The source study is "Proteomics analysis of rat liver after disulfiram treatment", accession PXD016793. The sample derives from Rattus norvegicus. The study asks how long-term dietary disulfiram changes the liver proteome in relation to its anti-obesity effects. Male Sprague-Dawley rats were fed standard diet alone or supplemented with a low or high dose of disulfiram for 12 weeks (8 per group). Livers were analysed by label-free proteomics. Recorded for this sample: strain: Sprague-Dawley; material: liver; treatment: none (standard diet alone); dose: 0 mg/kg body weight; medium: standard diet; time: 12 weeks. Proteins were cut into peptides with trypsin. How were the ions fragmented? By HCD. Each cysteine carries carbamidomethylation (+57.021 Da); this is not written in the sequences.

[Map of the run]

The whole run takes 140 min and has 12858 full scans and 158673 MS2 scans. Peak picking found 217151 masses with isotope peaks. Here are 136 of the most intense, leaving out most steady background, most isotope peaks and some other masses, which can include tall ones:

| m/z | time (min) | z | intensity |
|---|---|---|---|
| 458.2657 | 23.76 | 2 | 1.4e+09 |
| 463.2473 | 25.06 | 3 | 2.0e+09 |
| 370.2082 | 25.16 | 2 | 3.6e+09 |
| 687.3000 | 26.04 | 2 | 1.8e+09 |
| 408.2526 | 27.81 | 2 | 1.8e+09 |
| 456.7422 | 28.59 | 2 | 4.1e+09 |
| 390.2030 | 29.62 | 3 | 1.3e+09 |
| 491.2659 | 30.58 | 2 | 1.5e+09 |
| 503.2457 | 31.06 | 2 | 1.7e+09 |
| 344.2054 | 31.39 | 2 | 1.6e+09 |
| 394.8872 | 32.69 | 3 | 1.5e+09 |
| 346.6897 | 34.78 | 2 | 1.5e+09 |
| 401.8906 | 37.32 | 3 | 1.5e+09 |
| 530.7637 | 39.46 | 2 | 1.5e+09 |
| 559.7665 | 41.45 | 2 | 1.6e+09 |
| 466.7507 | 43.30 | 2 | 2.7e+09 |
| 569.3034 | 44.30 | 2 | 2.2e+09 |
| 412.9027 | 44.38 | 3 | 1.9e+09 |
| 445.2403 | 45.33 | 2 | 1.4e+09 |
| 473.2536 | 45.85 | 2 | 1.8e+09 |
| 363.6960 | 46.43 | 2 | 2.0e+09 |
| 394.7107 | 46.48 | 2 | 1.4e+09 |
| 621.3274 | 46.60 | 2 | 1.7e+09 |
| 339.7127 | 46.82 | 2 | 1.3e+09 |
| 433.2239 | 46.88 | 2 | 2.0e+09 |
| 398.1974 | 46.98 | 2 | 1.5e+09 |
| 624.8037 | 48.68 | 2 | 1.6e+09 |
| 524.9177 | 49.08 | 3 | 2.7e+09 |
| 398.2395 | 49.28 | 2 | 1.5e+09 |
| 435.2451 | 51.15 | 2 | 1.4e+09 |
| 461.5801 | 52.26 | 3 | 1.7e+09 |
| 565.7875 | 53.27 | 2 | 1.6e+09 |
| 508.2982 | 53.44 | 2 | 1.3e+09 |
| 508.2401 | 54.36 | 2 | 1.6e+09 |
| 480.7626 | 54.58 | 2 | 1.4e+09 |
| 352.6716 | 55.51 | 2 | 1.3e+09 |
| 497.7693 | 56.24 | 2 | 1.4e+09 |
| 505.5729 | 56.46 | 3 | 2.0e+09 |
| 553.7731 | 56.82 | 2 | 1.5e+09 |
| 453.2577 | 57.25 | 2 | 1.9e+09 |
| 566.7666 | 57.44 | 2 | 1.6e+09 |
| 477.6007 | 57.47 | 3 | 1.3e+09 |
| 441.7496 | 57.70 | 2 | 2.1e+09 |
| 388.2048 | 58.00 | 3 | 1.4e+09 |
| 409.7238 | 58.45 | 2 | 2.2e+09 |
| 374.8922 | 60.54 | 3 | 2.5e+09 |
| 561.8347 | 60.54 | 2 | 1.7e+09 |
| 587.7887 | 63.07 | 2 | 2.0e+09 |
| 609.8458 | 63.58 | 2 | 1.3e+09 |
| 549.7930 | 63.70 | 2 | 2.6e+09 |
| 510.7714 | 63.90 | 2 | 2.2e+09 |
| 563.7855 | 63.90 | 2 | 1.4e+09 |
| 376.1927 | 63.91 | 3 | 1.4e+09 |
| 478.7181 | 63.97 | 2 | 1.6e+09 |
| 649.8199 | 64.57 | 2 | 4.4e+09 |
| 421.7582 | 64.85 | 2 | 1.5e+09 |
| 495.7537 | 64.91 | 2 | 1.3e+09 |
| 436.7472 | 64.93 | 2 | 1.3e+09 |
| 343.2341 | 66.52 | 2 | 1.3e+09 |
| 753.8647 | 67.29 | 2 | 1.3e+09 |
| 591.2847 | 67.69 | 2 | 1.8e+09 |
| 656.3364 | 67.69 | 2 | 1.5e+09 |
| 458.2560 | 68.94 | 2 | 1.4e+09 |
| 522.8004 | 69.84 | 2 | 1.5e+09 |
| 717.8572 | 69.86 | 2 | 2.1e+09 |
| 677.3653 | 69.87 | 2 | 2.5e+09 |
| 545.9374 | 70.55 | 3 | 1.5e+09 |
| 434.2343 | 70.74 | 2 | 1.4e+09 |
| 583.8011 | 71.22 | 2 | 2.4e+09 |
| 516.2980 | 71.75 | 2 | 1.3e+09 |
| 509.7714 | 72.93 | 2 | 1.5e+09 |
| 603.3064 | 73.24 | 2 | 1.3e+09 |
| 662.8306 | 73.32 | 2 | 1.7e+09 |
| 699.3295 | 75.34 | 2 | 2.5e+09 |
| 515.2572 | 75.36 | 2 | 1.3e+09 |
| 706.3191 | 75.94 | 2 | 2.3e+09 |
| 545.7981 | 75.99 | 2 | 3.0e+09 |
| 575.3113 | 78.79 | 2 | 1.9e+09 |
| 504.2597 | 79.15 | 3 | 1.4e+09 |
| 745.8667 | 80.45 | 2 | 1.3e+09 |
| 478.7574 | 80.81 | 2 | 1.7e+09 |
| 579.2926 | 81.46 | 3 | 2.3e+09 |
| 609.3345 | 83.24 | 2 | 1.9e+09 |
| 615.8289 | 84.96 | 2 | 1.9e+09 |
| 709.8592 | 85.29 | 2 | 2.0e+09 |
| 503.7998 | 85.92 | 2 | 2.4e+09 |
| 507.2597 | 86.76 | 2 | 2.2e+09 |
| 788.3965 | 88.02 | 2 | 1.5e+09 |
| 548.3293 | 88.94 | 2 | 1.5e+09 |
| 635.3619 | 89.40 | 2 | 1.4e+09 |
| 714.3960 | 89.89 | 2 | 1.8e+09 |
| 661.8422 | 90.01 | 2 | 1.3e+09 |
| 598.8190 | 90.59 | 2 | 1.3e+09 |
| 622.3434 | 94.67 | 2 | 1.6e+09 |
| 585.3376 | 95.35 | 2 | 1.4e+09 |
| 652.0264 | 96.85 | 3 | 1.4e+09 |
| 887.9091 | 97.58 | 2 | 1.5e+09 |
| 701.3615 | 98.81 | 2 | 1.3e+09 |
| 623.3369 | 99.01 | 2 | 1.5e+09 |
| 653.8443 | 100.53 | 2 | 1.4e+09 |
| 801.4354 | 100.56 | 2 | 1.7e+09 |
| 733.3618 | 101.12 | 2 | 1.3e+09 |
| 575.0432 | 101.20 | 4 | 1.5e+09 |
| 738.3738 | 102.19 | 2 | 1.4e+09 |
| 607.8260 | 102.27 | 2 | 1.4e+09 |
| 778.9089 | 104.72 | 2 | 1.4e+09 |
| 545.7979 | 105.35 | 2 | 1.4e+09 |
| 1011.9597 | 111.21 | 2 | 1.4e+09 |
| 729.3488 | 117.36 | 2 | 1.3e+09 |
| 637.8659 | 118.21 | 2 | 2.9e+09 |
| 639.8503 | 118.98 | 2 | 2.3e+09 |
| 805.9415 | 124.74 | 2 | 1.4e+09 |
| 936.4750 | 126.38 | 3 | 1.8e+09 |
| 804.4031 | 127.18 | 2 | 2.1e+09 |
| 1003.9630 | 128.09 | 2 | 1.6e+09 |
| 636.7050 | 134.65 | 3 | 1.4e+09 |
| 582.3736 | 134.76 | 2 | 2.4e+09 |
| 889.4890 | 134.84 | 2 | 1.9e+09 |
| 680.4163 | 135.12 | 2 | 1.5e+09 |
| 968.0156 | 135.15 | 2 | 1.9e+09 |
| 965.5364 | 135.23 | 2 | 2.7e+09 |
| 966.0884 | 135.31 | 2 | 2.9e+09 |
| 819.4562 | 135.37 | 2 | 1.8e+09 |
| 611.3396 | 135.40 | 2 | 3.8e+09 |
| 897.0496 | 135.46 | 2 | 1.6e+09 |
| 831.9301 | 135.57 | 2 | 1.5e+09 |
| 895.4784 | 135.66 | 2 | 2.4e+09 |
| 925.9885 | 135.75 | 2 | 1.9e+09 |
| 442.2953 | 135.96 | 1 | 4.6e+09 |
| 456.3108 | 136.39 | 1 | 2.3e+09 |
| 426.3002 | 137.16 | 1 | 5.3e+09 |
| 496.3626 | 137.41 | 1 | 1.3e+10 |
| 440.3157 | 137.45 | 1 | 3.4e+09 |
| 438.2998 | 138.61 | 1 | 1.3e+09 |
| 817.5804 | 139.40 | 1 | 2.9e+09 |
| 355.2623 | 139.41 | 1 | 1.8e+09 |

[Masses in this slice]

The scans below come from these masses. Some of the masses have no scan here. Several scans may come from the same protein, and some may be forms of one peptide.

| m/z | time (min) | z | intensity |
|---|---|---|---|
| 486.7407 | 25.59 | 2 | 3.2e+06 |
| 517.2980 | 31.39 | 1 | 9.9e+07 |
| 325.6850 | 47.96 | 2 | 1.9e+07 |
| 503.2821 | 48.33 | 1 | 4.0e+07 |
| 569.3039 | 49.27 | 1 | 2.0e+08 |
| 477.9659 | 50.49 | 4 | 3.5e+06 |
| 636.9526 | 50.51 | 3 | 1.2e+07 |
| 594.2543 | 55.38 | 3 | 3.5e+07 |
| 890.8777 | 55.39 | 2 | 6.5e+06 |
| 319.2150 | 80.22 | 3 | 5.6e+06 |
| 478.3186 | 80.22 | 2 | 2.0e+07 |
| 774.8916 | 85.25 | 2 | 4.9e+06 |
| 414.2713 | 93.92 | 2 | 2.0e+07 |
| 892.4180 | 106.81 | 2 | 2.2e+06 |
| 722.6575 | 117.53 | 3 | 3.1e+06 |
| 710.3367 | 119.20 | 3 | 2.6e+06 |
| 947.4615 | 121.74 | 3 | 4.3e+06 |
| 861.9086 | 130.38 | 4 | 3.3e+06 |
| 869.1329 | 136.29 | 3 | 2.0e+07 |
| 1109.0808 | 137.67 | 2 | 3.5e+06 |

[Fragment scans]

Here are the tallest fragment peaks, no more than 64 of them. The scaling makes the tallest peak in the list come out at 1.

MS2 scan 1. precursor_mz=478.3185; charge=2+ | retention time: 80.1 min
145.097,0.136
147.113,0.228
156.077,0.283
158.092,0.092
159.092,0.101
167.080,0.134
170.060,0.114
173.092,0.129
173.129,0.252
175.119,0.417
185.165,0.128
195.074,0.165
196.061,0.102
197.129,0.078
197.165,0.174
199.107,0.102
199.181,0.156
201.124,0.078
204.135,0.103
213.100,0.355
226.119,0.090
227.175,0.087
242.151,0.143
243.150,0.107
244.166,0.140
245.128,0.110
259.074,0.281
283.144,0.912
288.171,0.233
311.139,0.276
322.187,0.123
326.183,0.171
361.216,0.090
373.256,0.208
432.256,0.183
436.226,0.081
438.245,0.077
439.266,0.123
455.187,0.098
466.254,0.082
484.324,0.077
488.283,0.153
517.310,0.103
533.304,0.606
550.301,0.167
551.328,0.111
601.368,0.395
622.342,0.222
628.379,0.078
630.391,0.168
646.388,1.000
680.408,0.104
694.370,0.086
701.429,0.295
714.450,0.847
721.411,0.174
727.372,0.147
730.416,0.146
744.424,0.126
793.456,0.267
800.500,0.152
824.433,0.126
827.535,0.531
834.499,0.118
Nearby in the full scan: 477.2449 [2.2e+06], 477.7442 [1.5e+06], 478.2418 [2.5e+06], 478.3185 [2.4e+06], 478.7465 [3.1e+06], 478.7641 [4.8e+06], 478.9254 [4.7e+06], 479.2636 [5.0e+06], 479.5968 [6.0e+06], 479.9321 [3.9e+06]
Labelled peaks:
175.119  y1 +R
373.256  y3 +VV
488.283  y4 +D
601.368  y5 +I
714.450  y6 +I
827.535  y7 +L
158.092  y1-NH3
Leading candidate: KLIIDVVR, confident, 99%
From: IQ motif containing GTPase activating protein 2 (Iqgap2, A0A8I6AM38)

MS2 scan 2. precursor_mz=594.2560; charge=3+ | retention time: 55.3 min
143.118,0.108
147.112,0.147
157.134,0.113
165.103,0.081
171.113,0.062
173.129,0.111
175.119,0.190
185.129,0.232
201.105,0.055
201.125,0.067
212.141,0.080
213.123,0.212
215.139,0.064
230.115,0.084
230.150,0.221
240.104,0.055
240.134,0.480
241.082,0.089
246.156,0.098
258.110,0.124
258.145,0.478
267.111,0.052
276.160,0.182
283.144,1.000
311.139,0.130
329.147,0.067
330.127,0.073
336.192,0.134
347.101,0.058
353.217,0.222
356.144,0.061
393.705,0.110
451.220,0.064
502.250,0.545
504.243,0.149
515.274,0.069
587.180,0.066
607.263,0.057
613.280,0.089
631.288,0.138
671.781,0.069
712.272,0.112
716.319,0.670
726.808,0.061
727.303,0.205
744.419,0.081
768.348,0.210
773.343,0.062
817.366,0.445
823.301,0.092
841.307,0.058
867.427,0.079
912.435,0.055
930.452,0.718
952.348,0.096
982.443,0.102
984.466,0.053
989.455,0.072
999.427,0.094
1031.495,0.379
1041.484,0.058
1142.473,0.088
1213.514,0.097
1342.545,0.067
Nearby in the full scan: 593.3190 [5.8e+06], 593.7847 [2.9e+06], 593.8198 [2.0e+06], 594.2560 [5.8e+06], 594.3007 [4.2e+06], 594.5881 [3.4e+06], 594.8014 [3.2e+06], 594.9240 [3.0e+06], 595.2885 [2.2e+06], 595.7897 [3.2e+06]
Labelled peaks:
147.112  y1 +K
276.160  y2 +E
502.250  y4 +PE
631.288  y5 +E
768.348  y6 +H
867.427  y7 +V
982.443  y8 +D
1142.473  y9 +C
1213.514  y10 +A
607.263  y10^2+
1342.545  y11 +E
671.781  y11^2+
311.139  b2 +YF
258.145  y2-H2O
613.280  y5-H2O
726.808  y12-H2O^2+
727.303  y12-NH3^2+
283.144  a2
329.147  internal-QEA
347.101  internal-ACD
356.144  internal-EPE
Leading candidate: YFQEACDVHEPEEK, confident, 99%
From: IQ motif containing GTPase activating protein 2 (Iqgap2, A0A8I6AM38)

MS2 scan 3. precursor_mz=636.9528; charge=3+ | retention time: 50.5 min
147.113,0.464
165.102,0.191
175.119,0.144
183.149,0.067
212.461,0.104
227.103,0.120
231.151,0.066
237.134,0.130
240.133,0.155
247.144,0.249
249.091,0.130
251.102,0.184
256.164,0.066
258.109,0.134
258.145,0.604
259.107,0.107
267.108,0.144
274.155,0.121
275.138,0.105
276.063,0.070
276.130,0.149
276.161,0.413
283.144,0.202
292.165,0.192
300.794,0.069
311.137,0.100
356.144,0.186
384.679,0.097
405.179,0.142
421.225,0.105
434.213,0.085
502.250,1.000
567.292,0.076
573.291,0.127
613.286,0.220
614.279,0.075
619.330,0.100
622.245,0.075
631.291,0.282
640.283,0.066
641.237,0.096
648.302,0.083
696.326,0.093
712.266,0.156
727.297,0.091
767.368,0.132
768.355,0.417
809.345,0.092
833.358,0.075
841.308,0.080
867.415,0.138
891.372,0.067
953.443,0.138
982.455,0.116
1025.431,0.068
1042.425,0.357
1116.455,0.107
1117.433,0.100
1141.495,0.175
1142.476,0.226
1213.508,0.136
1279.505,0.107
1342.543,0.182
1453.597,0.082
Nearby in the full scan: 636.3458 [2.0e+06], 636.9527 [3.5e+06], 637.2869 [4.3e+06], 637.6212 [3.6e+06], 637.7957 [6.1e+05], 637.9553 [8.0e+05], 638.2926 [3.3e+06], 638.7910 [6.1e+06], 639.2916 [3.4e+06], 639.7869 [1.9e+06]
Relative to scan 2, this peptide measures about 128.09 Da heavier. Shared peaks include scan 2's y4, y5, y6, y7, y8, y9, y10 and y11.
Labelled peaks:
147.113  y1 +K
502.250  y4 +PEE
631.291  y5 +E
768.355  y6 +H
384.679  y6^2+
867.415  y7 +V
434.213  y7^2+
982.455  y8 +D
1142.476  y9 +C
1213.508  y10 +A
1342.543  y11 +E
809.345  y13^2+ +FQ
292.165  b2 +KY
567.292  b4 +FQ
696.326  b5 +E
767.368  b6 +A
1042.425  b8 +CD
1141.495  b9 +V
258.145  y2-H2O
613.286  y5-H2O
1453.597  y12-NH3
727.297  y12-NH3^2+
274.155  b2-H2O
275.138  b2-NH3
421.225  b3-H2O
227.103  internal-EP
237.134  internal-VH
258.109  internal-QE
267.108  internal-HE
276.063  internal-CD
283.144  internal-YF-CO
311.137  internal-YF
356.144  internal-EPE
Leading candidate: KYFQEACDVHEPEEK, confident, 99%
From: IQ motif containing GTPase activating protein 2 (Iqgap2, A0A8I6AM38)

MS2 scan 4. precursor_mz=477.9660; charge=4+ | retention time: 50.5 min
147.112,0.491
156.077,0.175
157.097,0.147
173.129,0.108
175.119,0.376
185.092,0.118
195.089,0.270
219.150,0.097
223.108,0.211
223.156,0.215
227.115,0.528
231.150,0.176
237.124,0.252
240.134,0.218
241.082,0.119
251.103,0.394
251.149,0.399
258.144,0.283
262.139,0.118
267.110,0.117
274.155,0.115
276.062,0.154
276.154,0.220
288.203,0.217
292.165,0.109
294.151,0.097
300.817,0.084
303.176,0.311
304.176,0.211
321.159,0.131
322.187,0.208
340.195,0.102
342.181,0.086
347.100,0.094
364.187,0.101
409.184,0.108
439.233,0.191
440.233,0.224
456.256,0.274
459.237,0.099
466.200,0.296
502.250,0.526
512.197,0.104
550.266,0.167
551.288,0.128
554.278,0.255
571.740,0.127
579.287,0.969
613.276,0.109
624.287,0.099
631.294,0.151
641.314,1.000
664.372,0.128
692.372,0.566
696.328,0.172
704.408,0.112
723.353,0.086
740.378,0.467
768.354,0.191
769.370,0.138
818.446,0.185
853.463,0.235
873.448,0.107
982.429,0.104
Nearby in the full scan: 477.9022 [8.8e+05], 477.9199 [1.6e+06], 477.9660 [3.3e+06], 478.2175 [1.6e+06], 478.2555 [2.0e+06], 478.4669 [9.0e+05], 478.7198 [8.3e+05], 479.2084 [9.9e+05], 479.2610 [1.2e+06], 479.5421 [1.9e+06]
Same neutral mass as scan 3, in a different charge state and at about the same time. The peaks in common include that scan's b2, b5, y1, y4, y5 and y6.
Labelled peaks:
147.112  y1 +K
276.154  y2 +E
502.250  y4 +PE
631.294  y5 +E
768.354  y6 +H
982.429  y8 +DV
571.740  y9^2+ +C
292.165  b2 +KY
439.233  b3 +F
696.328  b5 +QE
258.144  y2-H2O
613.276  y5-H2O
274.155  b2-H2O
550.266  b4-NH3
347.100  internal-ACD
Leading candidate: KYFQEACDVHEPEEK, confident, 99%
From: IQ motif containing GTPase activating protein 2 (Iqgap2, A0A8I6AM38)
Further peaks fit a co-eluting peptide: HGVDGILVSNHGAR/3 at m/z 477.92, with y1 175.119, b2 195.089, y3 303.176, b4 409.184, y4 440.233, b5 466.200, y5 554.278, b6 579.287, y6 641.314, b7 692.372, y7 740.378, y8 853.463

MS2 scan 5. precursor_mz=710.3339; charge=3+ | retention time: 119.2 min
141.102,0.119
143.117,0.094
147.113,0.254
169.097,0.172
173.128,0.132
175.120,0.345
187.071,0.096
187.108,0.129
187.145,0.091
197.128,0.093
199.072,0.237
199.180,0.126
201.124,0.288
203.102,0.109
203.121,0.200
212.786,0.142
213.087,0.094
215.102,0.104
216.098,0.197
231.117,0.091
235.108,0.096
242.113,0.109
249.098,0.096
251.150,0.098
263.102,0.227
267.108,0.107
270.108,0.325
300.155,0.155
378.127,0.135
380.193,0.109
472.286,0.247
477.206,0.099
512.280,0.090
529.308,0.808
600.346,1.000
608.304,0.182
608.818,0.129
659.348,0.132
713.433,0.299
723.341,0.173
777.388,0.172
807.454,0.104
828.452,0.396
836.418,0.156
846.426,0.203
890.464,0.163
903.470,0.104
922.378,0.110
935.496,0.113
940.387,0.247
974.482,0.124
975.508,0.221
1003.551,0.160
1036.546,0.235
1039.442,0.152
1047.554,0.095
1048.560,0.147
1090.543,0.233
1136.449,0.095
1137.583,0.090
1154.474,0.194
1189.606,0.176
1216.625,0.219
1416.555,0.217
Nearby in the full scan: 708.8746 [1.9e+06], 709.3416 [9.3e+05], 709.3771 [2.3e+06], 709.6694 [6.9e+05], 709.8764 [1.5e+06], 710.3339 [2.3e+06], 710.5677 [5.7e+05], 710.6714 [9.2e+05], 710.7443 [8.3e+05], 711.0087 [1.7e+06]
Labelled peaks:
175.120  y1 +R
472.286  y4 +PSI
529.308  y5 +G
600.346  y6 +A
713.433  y7 +I
828.452  y8 +D
975.508  y9 +F
1090.543  y10 +D
1189.606  y11 +V
267.108  b2 +EH
380.193  b3 +I
608.304  b5 +N[Deamidated]L
940.387  b8 +GCD
1039.442  b9 +V
1154.474  b10 +D
1416.555  b12 +FD
512.280  y5-NH3
249.098  b2-H2O
477.206  b4-H2O
922.378  b8-H2O
1136.449  b10-H2O
173.128  internal-SI-CO
187.108  internal-DV-CO
201.124  internal-SI
215.102  internal-DV
235.108  internal-DF-CO
242.113  internal-GPS
251.150  internal-HI
263.102  internal-DF
300.155  internal-DIA
378.127  internal-DFD
Leading candidate: EHIN[Deamidated]LGCDVDFDIAGPSIR, confident, 98%
From: Non-selective voltage-gated ion channel VDAC1 (Vdac1, Q9Z2L0)

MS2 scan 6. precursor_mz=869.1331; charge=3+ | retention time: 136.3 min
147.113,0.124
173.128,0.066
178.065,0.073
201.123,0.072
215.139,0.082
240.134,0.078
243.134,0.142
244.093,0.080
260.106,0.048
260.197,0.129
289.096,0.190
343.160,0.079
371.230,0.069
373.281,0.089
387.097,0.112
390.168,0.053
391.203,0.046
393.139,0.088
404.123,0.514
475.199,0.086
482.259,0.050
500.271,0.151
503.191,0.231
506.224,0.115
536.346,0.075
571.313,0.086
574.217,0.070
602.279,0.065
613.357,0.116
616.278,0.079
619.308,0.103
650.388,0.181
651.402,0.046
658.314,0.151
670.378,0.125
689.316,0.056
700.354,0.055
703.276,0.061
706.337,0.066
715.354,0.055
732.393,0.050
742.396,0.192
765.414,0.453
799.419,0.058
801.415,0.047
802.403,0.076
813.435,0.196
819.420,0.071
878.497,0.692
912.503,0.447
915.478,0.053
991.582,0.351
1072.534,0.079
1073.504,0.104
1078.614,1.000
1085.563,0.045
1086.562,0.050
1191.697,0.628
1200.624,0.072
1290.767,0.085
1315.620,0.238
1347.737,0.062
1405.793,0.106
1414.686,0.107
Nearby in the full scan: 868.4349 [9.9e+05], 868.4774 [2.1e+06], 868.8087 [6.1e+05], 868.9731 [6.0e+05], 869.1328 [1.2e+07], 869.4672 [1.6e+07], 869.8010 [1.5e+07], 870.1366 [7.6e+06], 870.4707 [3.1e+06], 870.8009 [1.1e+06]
Labelled peaks:
147.113  y1 +K
260.197  y2 +I
373.281  y3 +L
536.346  y4 +Y
650.388  y5 +N
765.414  y6 +D
878.497  y7 +L
991.582  y8 +L
1078.614  y9 +S
1191.697  y10 +L
1290.767  y11 +V
1405.793  y12 +D
243.134  b2 +IE
371.230  b3 +K
500.271  b4 +E
613.357  b5 +L
742.396  b6 +E
813.435  b7 +A
912.503  b8 +V
1072.534  b9 +C
1315.620  b11 +QD
658.314  b11^2+
1414.686  b12 +V
482.259  b4-H2O
215.139  a2
173.128  internal-LS-CO
201.123  internal-LS
244.093  internal-QD
260.106  internal-VC
289.096  internal-CQ
343.160  internal-QDV
393.139  internal-DNY
404.123  internal-CQD
503.191  internal-VCQD
506.224  internal-LDNY
Leading candidate: IEKELEAVCQDVLSLLDNYLIK, confident, 99%
From: 14-3-3 protein gamma (Ywhag, P61983)

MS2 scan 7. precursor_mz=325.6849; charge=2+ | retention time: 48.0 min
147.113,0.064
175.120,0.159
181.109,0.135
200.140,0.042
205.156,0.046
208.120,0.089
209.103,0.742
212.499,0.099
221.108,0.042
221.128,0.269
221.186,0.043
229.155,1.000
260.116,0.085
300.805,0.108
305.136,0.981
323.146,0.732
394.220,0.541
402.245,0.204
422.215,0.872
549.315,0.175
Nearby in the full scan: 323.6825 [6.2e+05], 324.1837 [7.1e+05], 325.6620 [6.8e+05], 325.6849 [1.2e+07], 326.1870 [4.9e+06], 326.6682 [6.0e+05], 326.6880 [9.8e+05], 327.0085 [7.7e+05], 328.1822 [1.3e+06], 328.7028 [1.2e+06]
Labelled peaks: no ion series assigned
Leading candidate: unknown

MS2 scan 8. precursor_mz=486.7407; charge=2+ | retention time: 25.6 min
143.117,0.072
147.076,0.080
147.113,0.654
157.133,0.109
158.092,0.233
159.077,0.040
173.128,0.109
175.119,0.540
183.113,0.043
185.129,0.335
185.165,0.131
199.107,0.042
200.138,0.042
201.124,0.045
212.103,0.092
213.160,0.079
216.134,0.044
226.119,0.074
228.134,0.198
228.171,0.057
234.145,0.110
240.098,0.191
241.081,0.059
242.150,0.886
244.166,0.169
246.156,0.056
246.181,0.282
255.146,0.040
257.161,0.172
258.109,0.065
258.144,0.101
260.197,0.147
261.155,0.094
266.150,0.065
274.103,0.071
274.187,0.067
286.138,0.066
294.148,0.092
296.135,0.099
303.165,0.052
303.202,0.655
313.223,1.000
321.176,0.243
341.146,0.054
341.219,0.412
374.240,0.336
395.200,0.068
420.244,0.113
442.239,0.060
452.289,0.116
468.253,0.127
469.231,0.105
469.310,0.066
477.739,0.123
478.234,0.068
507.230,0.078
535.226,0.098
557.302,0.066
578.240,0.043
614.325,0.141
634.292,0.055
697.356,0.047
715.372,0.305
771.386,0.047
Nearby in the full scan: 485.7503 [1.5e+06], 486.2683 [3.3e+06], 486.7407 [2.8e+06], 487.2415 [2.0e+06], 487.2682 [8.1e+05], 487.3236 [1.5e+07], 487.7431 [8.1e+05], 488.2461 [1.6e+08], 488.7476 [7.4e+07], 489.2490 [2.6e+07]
Labelled peaks:
147.113  y1 +K
234.145  y2 +S
321.176  y3 +S
420.244  y4 +V
557.302  y5 +H
614.325  y6 +G
715.372  y7 +T
258.109  b2 +EQ
216.134  y2-H2O
303.165  y3-H2O
697.356  y7-H2O
240.098  b2-H2O
241.081  b2-NH3
341.146  b3-H2O
535.226  b5-H2O
634.292  b6-H2O
477.739  precursor-H2O^2+
296.135  internal-TGH
395.200  internal-TGHV
Leading candidate: EQTGHVSSK, confident, 99%
From: IQ motif containing GTPase activating protein 2 (Iqgap2, A0A8I6AM38)

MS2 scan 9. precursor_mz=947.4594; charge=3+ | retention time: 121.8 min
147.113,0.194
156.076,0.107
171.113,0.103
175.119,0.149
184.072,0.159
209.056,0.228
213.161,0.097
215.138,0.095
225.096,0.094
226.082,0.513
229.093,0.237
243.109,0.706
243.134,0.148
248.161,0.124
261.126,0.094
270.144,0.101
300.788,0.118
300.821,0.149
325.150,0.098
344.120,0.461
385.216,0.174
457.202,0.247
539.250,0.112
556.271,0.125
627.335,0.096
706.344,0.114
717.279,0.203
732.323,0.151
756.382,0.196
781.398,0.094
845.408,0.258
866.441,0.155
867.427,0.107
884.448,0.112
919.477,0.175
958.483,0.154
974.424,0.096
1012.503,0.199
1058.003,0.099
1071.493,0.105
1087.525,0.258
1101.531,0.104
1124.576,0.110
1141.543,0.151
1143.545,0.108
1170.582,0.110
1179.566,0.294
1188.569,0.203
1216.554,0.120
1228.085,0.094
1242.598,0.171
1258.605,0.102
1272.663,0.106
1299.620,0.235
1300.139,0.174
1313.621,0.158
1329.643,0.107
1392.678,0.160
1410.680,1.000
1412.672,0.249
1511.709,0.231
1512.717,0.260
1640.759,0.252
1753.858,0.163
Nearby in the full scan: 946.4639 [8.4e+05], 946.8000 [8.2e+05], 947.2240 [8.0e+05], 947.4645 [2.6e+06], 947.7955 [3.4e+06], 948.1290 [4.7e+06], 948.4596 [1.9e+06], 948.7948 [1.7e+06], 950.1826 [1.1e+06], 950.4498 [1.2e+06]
Labelled peaks:
147.113  y1 +K
248.161  y2 +T
385.216  y3 +H
627.335  y5 +LE
756.382  y6 +E
884.448  y7 +Q
1012.503  y8 +Q
1141.543  y9 +E
1242.598  y10 +T
1313.621  y11 +A
1410.680  y12 +P
1511.709  y13 +T
1640.759  y14 +E
1753.858  y15 +L
1299.620  y23^2+
243.109  b2 +NQ
974.424  b9
1087.525  b10 +I
1329.643  b12 +LE
866.441  y7-H2O
867.427  y7-NH3
1392.678  y12-H2O
1170.582  y20-NH3^2+
225.096  b2-H2O
226.082  b2-NH3
1412.672  b13-H2O
215.138  internal-TL
243.134  internal-EI
261.126  internal-LM[Oxidation]
270.144  internal-TPA
1512.717  y13 M+1
Leading candidate: NQPGSTLM[Oxidation]EILETPATEQQELEHTK, confident, 99%
From: IQ motif containing GTPase activating protein 2 (Iqgap2, A0A8I6AM38)

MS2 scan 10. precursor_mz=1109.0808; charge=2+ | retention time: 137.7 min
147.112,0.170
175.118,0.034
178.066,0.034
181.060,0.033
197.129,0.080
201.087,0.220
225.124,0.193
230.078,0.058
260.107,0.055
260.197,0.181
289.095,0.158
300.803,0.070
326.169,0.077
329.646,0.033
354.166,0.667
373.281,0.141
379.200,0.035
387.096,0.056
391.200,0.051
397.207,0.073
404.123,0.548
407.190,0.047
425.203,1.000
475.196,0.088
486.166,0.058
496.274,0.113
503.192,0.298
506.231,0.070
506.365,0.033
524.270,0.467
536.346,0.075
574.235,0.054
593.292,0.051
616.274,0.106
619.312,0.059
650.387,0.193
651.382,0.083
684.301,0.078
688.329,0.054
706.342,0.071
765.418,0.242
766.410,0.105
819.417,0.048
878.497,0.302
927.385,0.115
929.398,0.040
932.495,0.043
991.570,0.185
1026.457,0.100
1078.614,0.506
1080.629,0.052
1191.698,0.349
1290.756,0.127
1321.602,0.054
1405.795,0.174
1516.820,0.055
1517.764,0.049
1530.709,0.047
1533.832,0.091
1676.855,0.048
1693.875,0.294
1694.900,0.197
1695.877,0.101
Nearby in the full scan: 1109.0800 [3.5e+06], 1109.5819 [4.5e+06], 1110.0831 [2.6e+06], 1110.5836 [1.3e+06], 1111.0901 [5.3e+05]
Compared with scan 6, the neutral mass is about 388.23 Da lighter. Shared peaks include scan 6's y5, y6, y7, y8, y9, y10, y11 and y12. Shifted by that mass: scan 6's b5 to 225.124 (b2 here), b6 to 354.166 (b3 here), b7 to 425.203 (b4 here), b8 to 524.270 (b5 here), b9 to 684.301 (b6 here).
Labelled peaks:
147.112  y1 +K
260.197  y2 +I
373.281  y3 +L
536.346  y4 +Y
650.387  y5 +N
765.418  y6 +D
878.497  y7 +L
991.570  y8 +L
1078.614  y9 +S
1191.698  y10 +L
1290.756  y11 +V
1405.795  y12 +D
1693.875  y14 +CQ
932.495  y16^2+ +AV
225.124  b2 +[Glu->pyro-Glu]-EL
354.166  b3 +E
425.203  b4 +A
524.270  b5 +V
684.301  b6 +C
927.385  b8 +QD
1026.457  b9 +V
1516.820  y13-NH3
1676.855  y14-NH3
407.190  b4-H2O
197.129  a2
326.169  a3
397.207  a4
496.274  a5
201.087  internal-EA
230.078  internal-DN
260.107  internal-VC
289.095  internal-CQ
391.200  internal-NYL
404.123  internal-CQD
503.192  internal-VCQD
Leading candidate: [Glu->pyro-Glu]-ELEAVCQDVLSLLDNYLIK, likely, 75% / another sequence or form, unlikely, 25%
From: 14-3-3 protein gamma (Ywhag, P61983), if the peptide is right

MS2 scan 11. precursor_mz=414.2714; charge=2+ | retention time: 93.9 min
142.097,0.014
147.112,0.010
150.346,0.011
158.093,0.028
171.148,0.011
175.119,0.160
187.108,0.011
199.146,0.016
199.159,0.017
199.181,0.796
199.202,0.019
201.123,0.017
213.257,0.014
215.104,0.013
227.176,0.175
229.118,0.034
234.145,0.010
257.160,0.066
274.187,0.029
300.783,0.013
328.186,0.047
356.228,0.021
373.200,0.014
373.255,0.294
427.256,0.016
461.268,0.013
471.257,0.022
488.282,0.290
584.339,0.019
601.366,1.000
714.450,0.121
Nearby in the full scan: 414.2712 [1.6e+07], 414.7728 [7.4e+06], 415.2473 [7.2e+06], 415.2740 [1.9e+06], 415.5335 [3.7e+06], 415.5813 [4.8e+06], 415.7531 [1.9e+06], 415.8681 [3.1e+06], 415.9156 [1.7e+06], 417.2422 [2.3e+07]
Compared with scan 1, the neutral mass is about 128.09 Da lighter. Recurring here: that scan's y1, y3, y4, y5 and y6.
Labelled peaks:
175.119  y1 +R
274.187  y2 +V
373.255  y3 +V
488.282  y4 +D
601.366  y5 +I
714.450  y6 +I
227.176  b2 +LI
158.093  y1-NH3
257.160  y2-NH3
356.228  y3-NH3
471.257  y4-NH3
584.339  y5-NH3
199.181  a2
187.108  internal-DV-CO
201.123  internal-ID-CO
215.104  internal-DV
229.118  internal-ID
328.186  internal-IDV
427.256  internal-IDVV
Leading candidate: LIIDVVR, confident, 99%
From: IQ motif containing GTPase activating protein 2 (Iqgap2, A0A8I6AM38)

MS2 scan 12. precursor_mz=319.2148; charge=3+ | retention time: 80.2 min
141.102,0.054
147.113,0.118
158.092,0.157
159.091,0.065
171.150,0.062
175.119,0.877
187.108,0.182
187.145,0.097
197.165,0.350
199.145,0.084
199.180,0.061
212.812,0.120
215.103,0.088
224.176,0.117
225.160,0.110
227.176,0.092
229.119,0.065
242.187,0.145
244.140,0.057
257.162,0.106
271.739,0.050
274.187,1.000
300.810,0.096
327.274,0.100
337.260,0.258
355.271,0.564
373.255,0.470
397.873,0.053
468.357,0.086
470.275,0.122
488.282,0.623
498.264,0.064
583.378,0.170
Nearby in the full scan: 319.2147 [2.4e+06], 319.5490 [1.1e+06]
Same neutral mass as scan 1, in a different charge state and at about the same time. The peaks in common include that scan's y1, y3 and y4.
Labelled peaks:
175.119  y1 +R
274.187  y2 +V
373.255  y3 +V
488.282  y4 +D
242.187  b2 +KL
355.271  b3 +I
468.357  b4 +I
583.378  b5 +D
158.092  y1-NH3
257.162  y2-NH3
470.275  y4-H2O
224.176  b2-H2O
225.160  b2-NH3
337.260  b3-H2O
327.274  a3
171.150  internal-VV-CO
187.108  internal-DV-CO
199.145  internal-VV
199.180  internal-LI-CO
215.103  internal-DV
227.176  internal-LI
229.119  internal-ID
Leading candidate: KLIIDVVR, confident, 99%
From: IQ motif containing GTPase activating protein 2 (Iqgap2, A0A8I6AM38)

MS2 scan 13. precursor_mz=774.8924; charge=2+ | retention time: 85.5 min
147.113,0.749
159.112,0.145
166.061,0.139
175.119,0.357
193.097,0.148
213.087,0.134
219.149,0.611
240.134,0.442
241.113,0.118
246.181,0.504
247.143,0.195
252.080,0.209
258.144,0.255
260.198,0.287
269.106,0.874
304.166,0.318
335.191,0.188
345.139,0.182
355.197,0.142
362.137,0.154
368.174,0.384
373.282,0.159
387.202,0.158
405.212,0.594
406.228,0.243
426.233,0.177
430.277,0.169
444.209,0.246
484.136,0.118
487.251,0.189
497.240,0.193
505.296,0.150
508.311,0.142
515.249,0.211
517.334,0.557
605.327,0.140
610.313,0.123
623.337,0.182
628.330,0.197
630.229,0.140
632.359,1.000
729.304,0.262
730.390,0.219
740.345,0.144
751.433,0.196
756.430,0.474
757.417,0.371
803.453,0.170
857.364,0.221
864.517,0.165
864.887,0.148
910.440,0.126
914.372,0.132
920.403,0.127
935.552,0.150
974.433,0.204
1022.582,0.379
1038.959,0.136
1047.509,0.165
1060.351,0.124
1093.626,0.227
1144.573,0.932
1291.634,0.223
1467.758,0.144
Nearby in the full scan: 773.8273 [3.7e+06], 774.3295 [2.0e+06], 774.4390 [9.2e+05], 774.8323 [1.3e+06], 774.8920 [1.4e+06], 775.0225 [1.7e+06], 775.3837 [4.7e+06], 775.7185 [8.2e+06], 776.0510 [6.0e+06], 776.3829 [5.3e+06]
Labelled peaks:
147.113  y1 +K
260.198  y2 +L
373.282  y3 +L
1047.509  y9
1144.573  y10 +P
1291.634  y11 +F
258.144  b2 +EK
405.212  b3 +F
515.249  y9-H2O^2+
240.134  b2-H2O
387.202  b3-H2O
Leading candidate: EKFPDATEEELLK, confident, 99%
From: IQ motif containing GTPase activating protein 2 (Iqgap2, A0A8I6AM38)

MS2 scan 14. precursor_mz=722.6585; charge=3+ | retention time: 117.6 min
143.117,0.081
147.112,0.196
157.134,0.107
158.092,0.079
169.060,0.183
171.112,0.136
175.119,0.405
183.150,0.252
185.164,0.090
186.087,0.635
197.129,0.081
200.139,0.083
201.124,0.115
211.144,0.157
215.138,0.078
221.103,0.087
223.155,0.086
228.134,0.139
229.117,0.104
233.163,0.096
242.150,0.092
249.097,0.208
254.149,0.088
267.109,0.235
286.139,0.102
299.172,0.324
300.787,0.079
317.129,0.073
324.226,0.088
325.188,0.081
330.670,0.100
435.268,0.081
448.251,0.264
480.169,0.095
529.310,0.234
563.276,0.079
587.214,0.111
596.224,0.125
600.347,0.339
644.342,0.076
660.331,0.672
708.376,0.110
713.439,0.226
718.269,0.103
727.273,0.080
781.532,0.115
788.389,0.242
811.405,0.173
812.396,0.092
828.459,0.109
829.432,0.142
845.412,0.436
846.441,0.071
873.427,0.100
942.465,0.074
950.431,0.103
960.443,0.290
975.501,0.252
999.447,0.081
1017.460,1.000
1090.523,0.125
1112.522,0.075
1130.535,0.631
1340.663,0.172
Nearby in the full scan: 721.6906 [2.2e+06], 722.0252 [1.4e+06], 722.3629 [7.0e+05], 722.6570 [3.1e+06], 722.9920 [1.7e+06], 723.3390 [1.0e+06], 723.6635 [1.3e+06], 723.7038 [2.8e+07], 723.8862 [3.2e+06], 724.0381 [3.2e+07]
Labelled peaks:
175.119  y1 +R
529.310  y5
600.347  y6 +A
828.459  y8 +DI
950.431  y17^2+
267.109  b2 +EH
596.224  b10^2+
727.273  b12^2+ +FD
158.092  y1-NH3
228.134  y4-NH3^2+
249.097  b2-H2O
480.169  b8-H2O^2+
587.214  b10-H2O^2+
718.269  b12-H2O^2+
242.150  internal-IAG
Leading candidate: EHINLGCDVDFDIAGPSIR with a calcium ion in place of two protons (+37.947 Da) (unlocalised), possible, 40% / another sequence or form, possible, 60%
From: Non-selective voltage-gated ion channel VDAC1 (Vdac1, Q9Z2L0), if the peptide is right

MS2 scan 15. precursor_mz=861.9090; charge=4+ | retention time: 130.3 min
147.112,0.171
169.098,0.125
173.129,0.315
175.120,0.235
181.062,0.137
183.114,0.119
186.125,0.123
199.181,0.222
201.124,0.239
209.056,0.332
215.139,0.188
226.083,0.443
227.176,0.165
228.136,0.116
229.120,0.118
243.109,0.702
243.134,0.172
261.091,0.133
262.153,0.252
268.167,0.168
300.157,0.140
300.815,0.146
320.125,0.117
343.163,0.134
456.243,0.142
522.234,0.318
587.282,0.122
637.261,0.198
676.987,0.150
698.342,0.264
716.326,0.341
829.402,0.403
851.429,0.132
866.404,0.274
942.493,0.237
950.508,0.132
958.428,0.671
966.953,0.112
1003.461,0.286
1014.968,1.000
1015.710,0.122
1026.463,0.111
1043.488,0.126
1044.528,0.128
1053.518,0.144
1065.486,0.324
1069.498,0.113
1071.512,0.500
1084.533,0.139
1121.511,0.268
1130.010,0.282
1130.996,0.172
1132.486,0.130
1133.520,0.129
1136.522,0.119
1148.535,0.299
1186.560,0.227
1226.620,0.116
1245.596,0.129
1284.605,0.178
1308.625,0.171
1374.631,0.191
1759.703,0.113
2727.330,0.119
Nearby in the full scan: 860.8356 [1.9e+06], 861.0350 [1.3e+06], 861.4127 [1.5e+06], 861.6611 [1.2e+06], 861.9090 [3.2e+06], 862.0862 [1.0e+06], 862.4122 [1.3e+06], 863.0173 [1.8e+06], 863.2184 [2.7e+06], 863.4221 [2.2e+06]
Labelled peaks:
175.120  y1 +R
262.153  y2 +S
522.234  y4 +ME
637.261  y5 +D
866.404  y7 +TK
1003.461  y8 +H
1132.486  y9 +E
1245.596  y10 +L
1374.631  y11 +E
1014.968  y17^2+
676.987  y17^3+
1065.486  y18^2+ +T
1130.010  y19^2+ +E
1186.560  y20^2+ +L
243.109  b2 +NQ
698.342  b7
829.402  b8 +M
958.428  b9 +E
1071.512  b10 +I
1121.511  y19-NH3^2+
226.083  b2-NH3
1053.518  b10-H2O
169.098  internal-PA
199.181  internal-IL-CO
215.139  internal-TL
227.176  internal-IL
243.134  internal-EI
261.091  internal-ME
343.163  internal-PGST
456.243  internal-PGSTL
587.282  internal-PGSTLM
Leading candidate: NQPGSTLMEILETPATEQQELEHTKDMESR with an M+2 precursor, confident, 99%
From: IQ motif containing GTPase activating protein 2 (Iqgap2, A0A8I6AM38)

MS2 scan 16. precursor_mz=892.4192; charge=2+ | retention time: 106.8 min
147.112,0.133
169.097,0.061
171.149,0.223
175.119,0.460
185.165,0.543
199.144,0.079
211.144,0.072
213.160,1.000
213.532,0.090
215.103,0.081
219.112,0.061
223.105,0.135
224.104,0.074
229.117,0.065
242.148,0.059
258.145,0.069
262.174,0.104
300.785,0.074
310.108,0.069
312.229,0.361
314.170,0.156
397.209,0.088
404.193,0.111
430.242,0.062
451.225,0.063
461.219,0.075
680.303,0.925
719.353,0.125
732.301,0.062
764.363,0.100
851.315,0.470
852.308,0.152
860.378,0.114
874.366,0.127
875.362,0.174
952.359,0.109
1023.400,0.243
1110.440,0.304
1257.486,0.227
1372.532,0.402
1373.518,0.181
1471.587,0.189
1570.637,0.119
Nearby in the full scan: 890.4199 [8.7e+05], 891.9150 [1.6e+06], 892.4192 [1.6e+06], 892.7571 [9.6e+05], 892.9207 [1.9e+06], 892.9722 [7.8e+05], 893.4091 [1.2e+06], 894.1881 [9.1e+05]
Labelled peaks: no ion series assigned
Leading candidate: no reliable match

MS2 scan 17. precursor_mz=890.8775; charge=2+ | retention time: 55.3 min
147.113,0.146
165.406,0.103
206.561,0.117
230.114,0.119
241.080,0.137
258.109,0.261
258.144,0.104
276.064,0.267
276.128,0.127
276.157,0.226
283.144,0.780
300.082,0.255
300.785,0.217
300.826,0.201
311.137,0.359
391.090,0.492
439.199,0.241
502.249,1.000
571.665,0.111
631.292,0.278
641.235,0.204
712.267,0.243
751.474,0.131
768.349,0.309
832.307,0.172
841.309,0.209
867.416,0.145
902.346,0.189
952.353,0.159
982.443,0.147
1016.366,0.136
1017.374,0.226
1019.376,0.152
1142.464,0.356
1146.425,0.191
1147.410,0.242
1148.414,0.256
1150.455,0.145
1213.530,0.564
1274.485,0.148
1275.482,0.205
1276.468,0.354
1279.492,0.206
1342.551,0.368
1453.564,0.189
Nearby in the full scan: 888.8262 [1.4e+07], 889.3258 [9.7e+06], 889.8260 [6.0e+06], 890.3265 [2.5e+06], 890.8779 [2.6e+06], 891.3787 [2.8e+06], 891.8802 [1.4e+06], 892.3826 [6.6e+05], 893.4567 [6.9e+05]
Same neutral mass as scan 2, at another charge and at about the same time. Recurring here: scan 2's y2, y4, y5, y6, y7, y8, y9 and y11.
Labelled peaks:
147.113  y1 +K
276.157  y2 +E
502.249  y4 +PE
631.292  y5 +E
768.349  y6 +H
867.416  y7 +V
982.443  y8 +D
1142.464  y9 +C
1342.551  y11 +EA
311.137  b2 +YF
439.199  b3 +Q
1150.455  b9
1279.492  b10 +E
258.144  y2-H2O
283.144  a2
230.114  internal-QE-CO
258.109  internal-QE
276.064  internal-CD
Leading candidate: YFQEACDVHEPEEK, confident, 99%
From: IQ motif containing GTPase activating protein 2 (Iqgap2, A0A8I6AM38)

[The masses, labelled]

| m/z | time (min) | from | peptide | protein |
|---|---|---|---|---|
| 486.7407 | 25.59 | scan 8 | EQTGHVSSK | Iqgap2 |
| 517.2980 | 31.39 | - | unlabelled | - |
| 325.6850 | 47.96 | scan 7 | unlabelled | - |
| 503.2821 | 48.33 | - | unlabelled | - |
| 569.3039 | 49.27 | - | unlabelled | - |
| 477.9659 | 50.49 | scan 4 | KYFQEACDVHEPEEK | Iqgap2 |
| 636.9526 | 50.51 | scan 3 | KYFQEACDVHEPEEK | Iqgap2 |
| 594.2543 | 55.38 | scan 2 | YFQEACDVHEPEEK | Iqgap2 |
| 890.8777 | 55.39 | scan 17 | YFQEACDVHEPEEK | Iqgap2 |
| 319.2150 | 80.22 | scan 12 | KLIIDVVR | Iqgap2 |
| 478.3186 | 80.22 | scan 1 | KLIIDVVR | Iqgap2 |
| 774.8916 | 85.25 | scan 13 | EKFPDATEEELLK | Iqgap2 |
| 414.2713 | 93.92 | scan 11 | LIIDVVR | Iqgap2 |
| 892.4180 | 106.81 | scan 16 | unlabelled | - |
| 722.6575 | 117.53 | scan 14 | EHINLGCDVDFDIAGPSIR, carrying a calcium ion in place of two protons (+37.947 Da) at an undetermined site (only a guess) | Vdac1, if the peptide is right |
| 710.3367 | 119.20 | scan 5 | EHIN[Deamidated]LGCDVDFDIAGPSIR | Vdac1 |
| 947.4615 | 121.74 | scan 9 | NQPGSTLM[Oxidation]EILETPATEQQELEHTK | Iqgap2 |
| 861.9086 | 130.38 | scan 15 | NQPGSTLMEILETPATEQQELEHTKDMESR with an M+2 precursor | Iqgap2 |
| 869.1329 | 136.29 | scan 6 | IEKELEAVCQDVLSLLDNYLIK | Ywhag |
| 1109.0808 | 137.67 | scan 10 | [Glu->pyro-Glu]-ELEAVCQDVLSLLDNYLIK (uncertain) | Ywhag, if the peptide is right |

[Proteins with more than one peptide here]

- Scans 1, 2, 3, 4, 8, 9, 11, 12, 13, 15 and 17: 8 peptides of IQ motif containing GTPase activating protein 2 (Iqgap2, A0A8I6AM38). These scans cover residues 1086-1098, 1177-1191, 1305-1342 and 1382-1390 of its 1575 residues.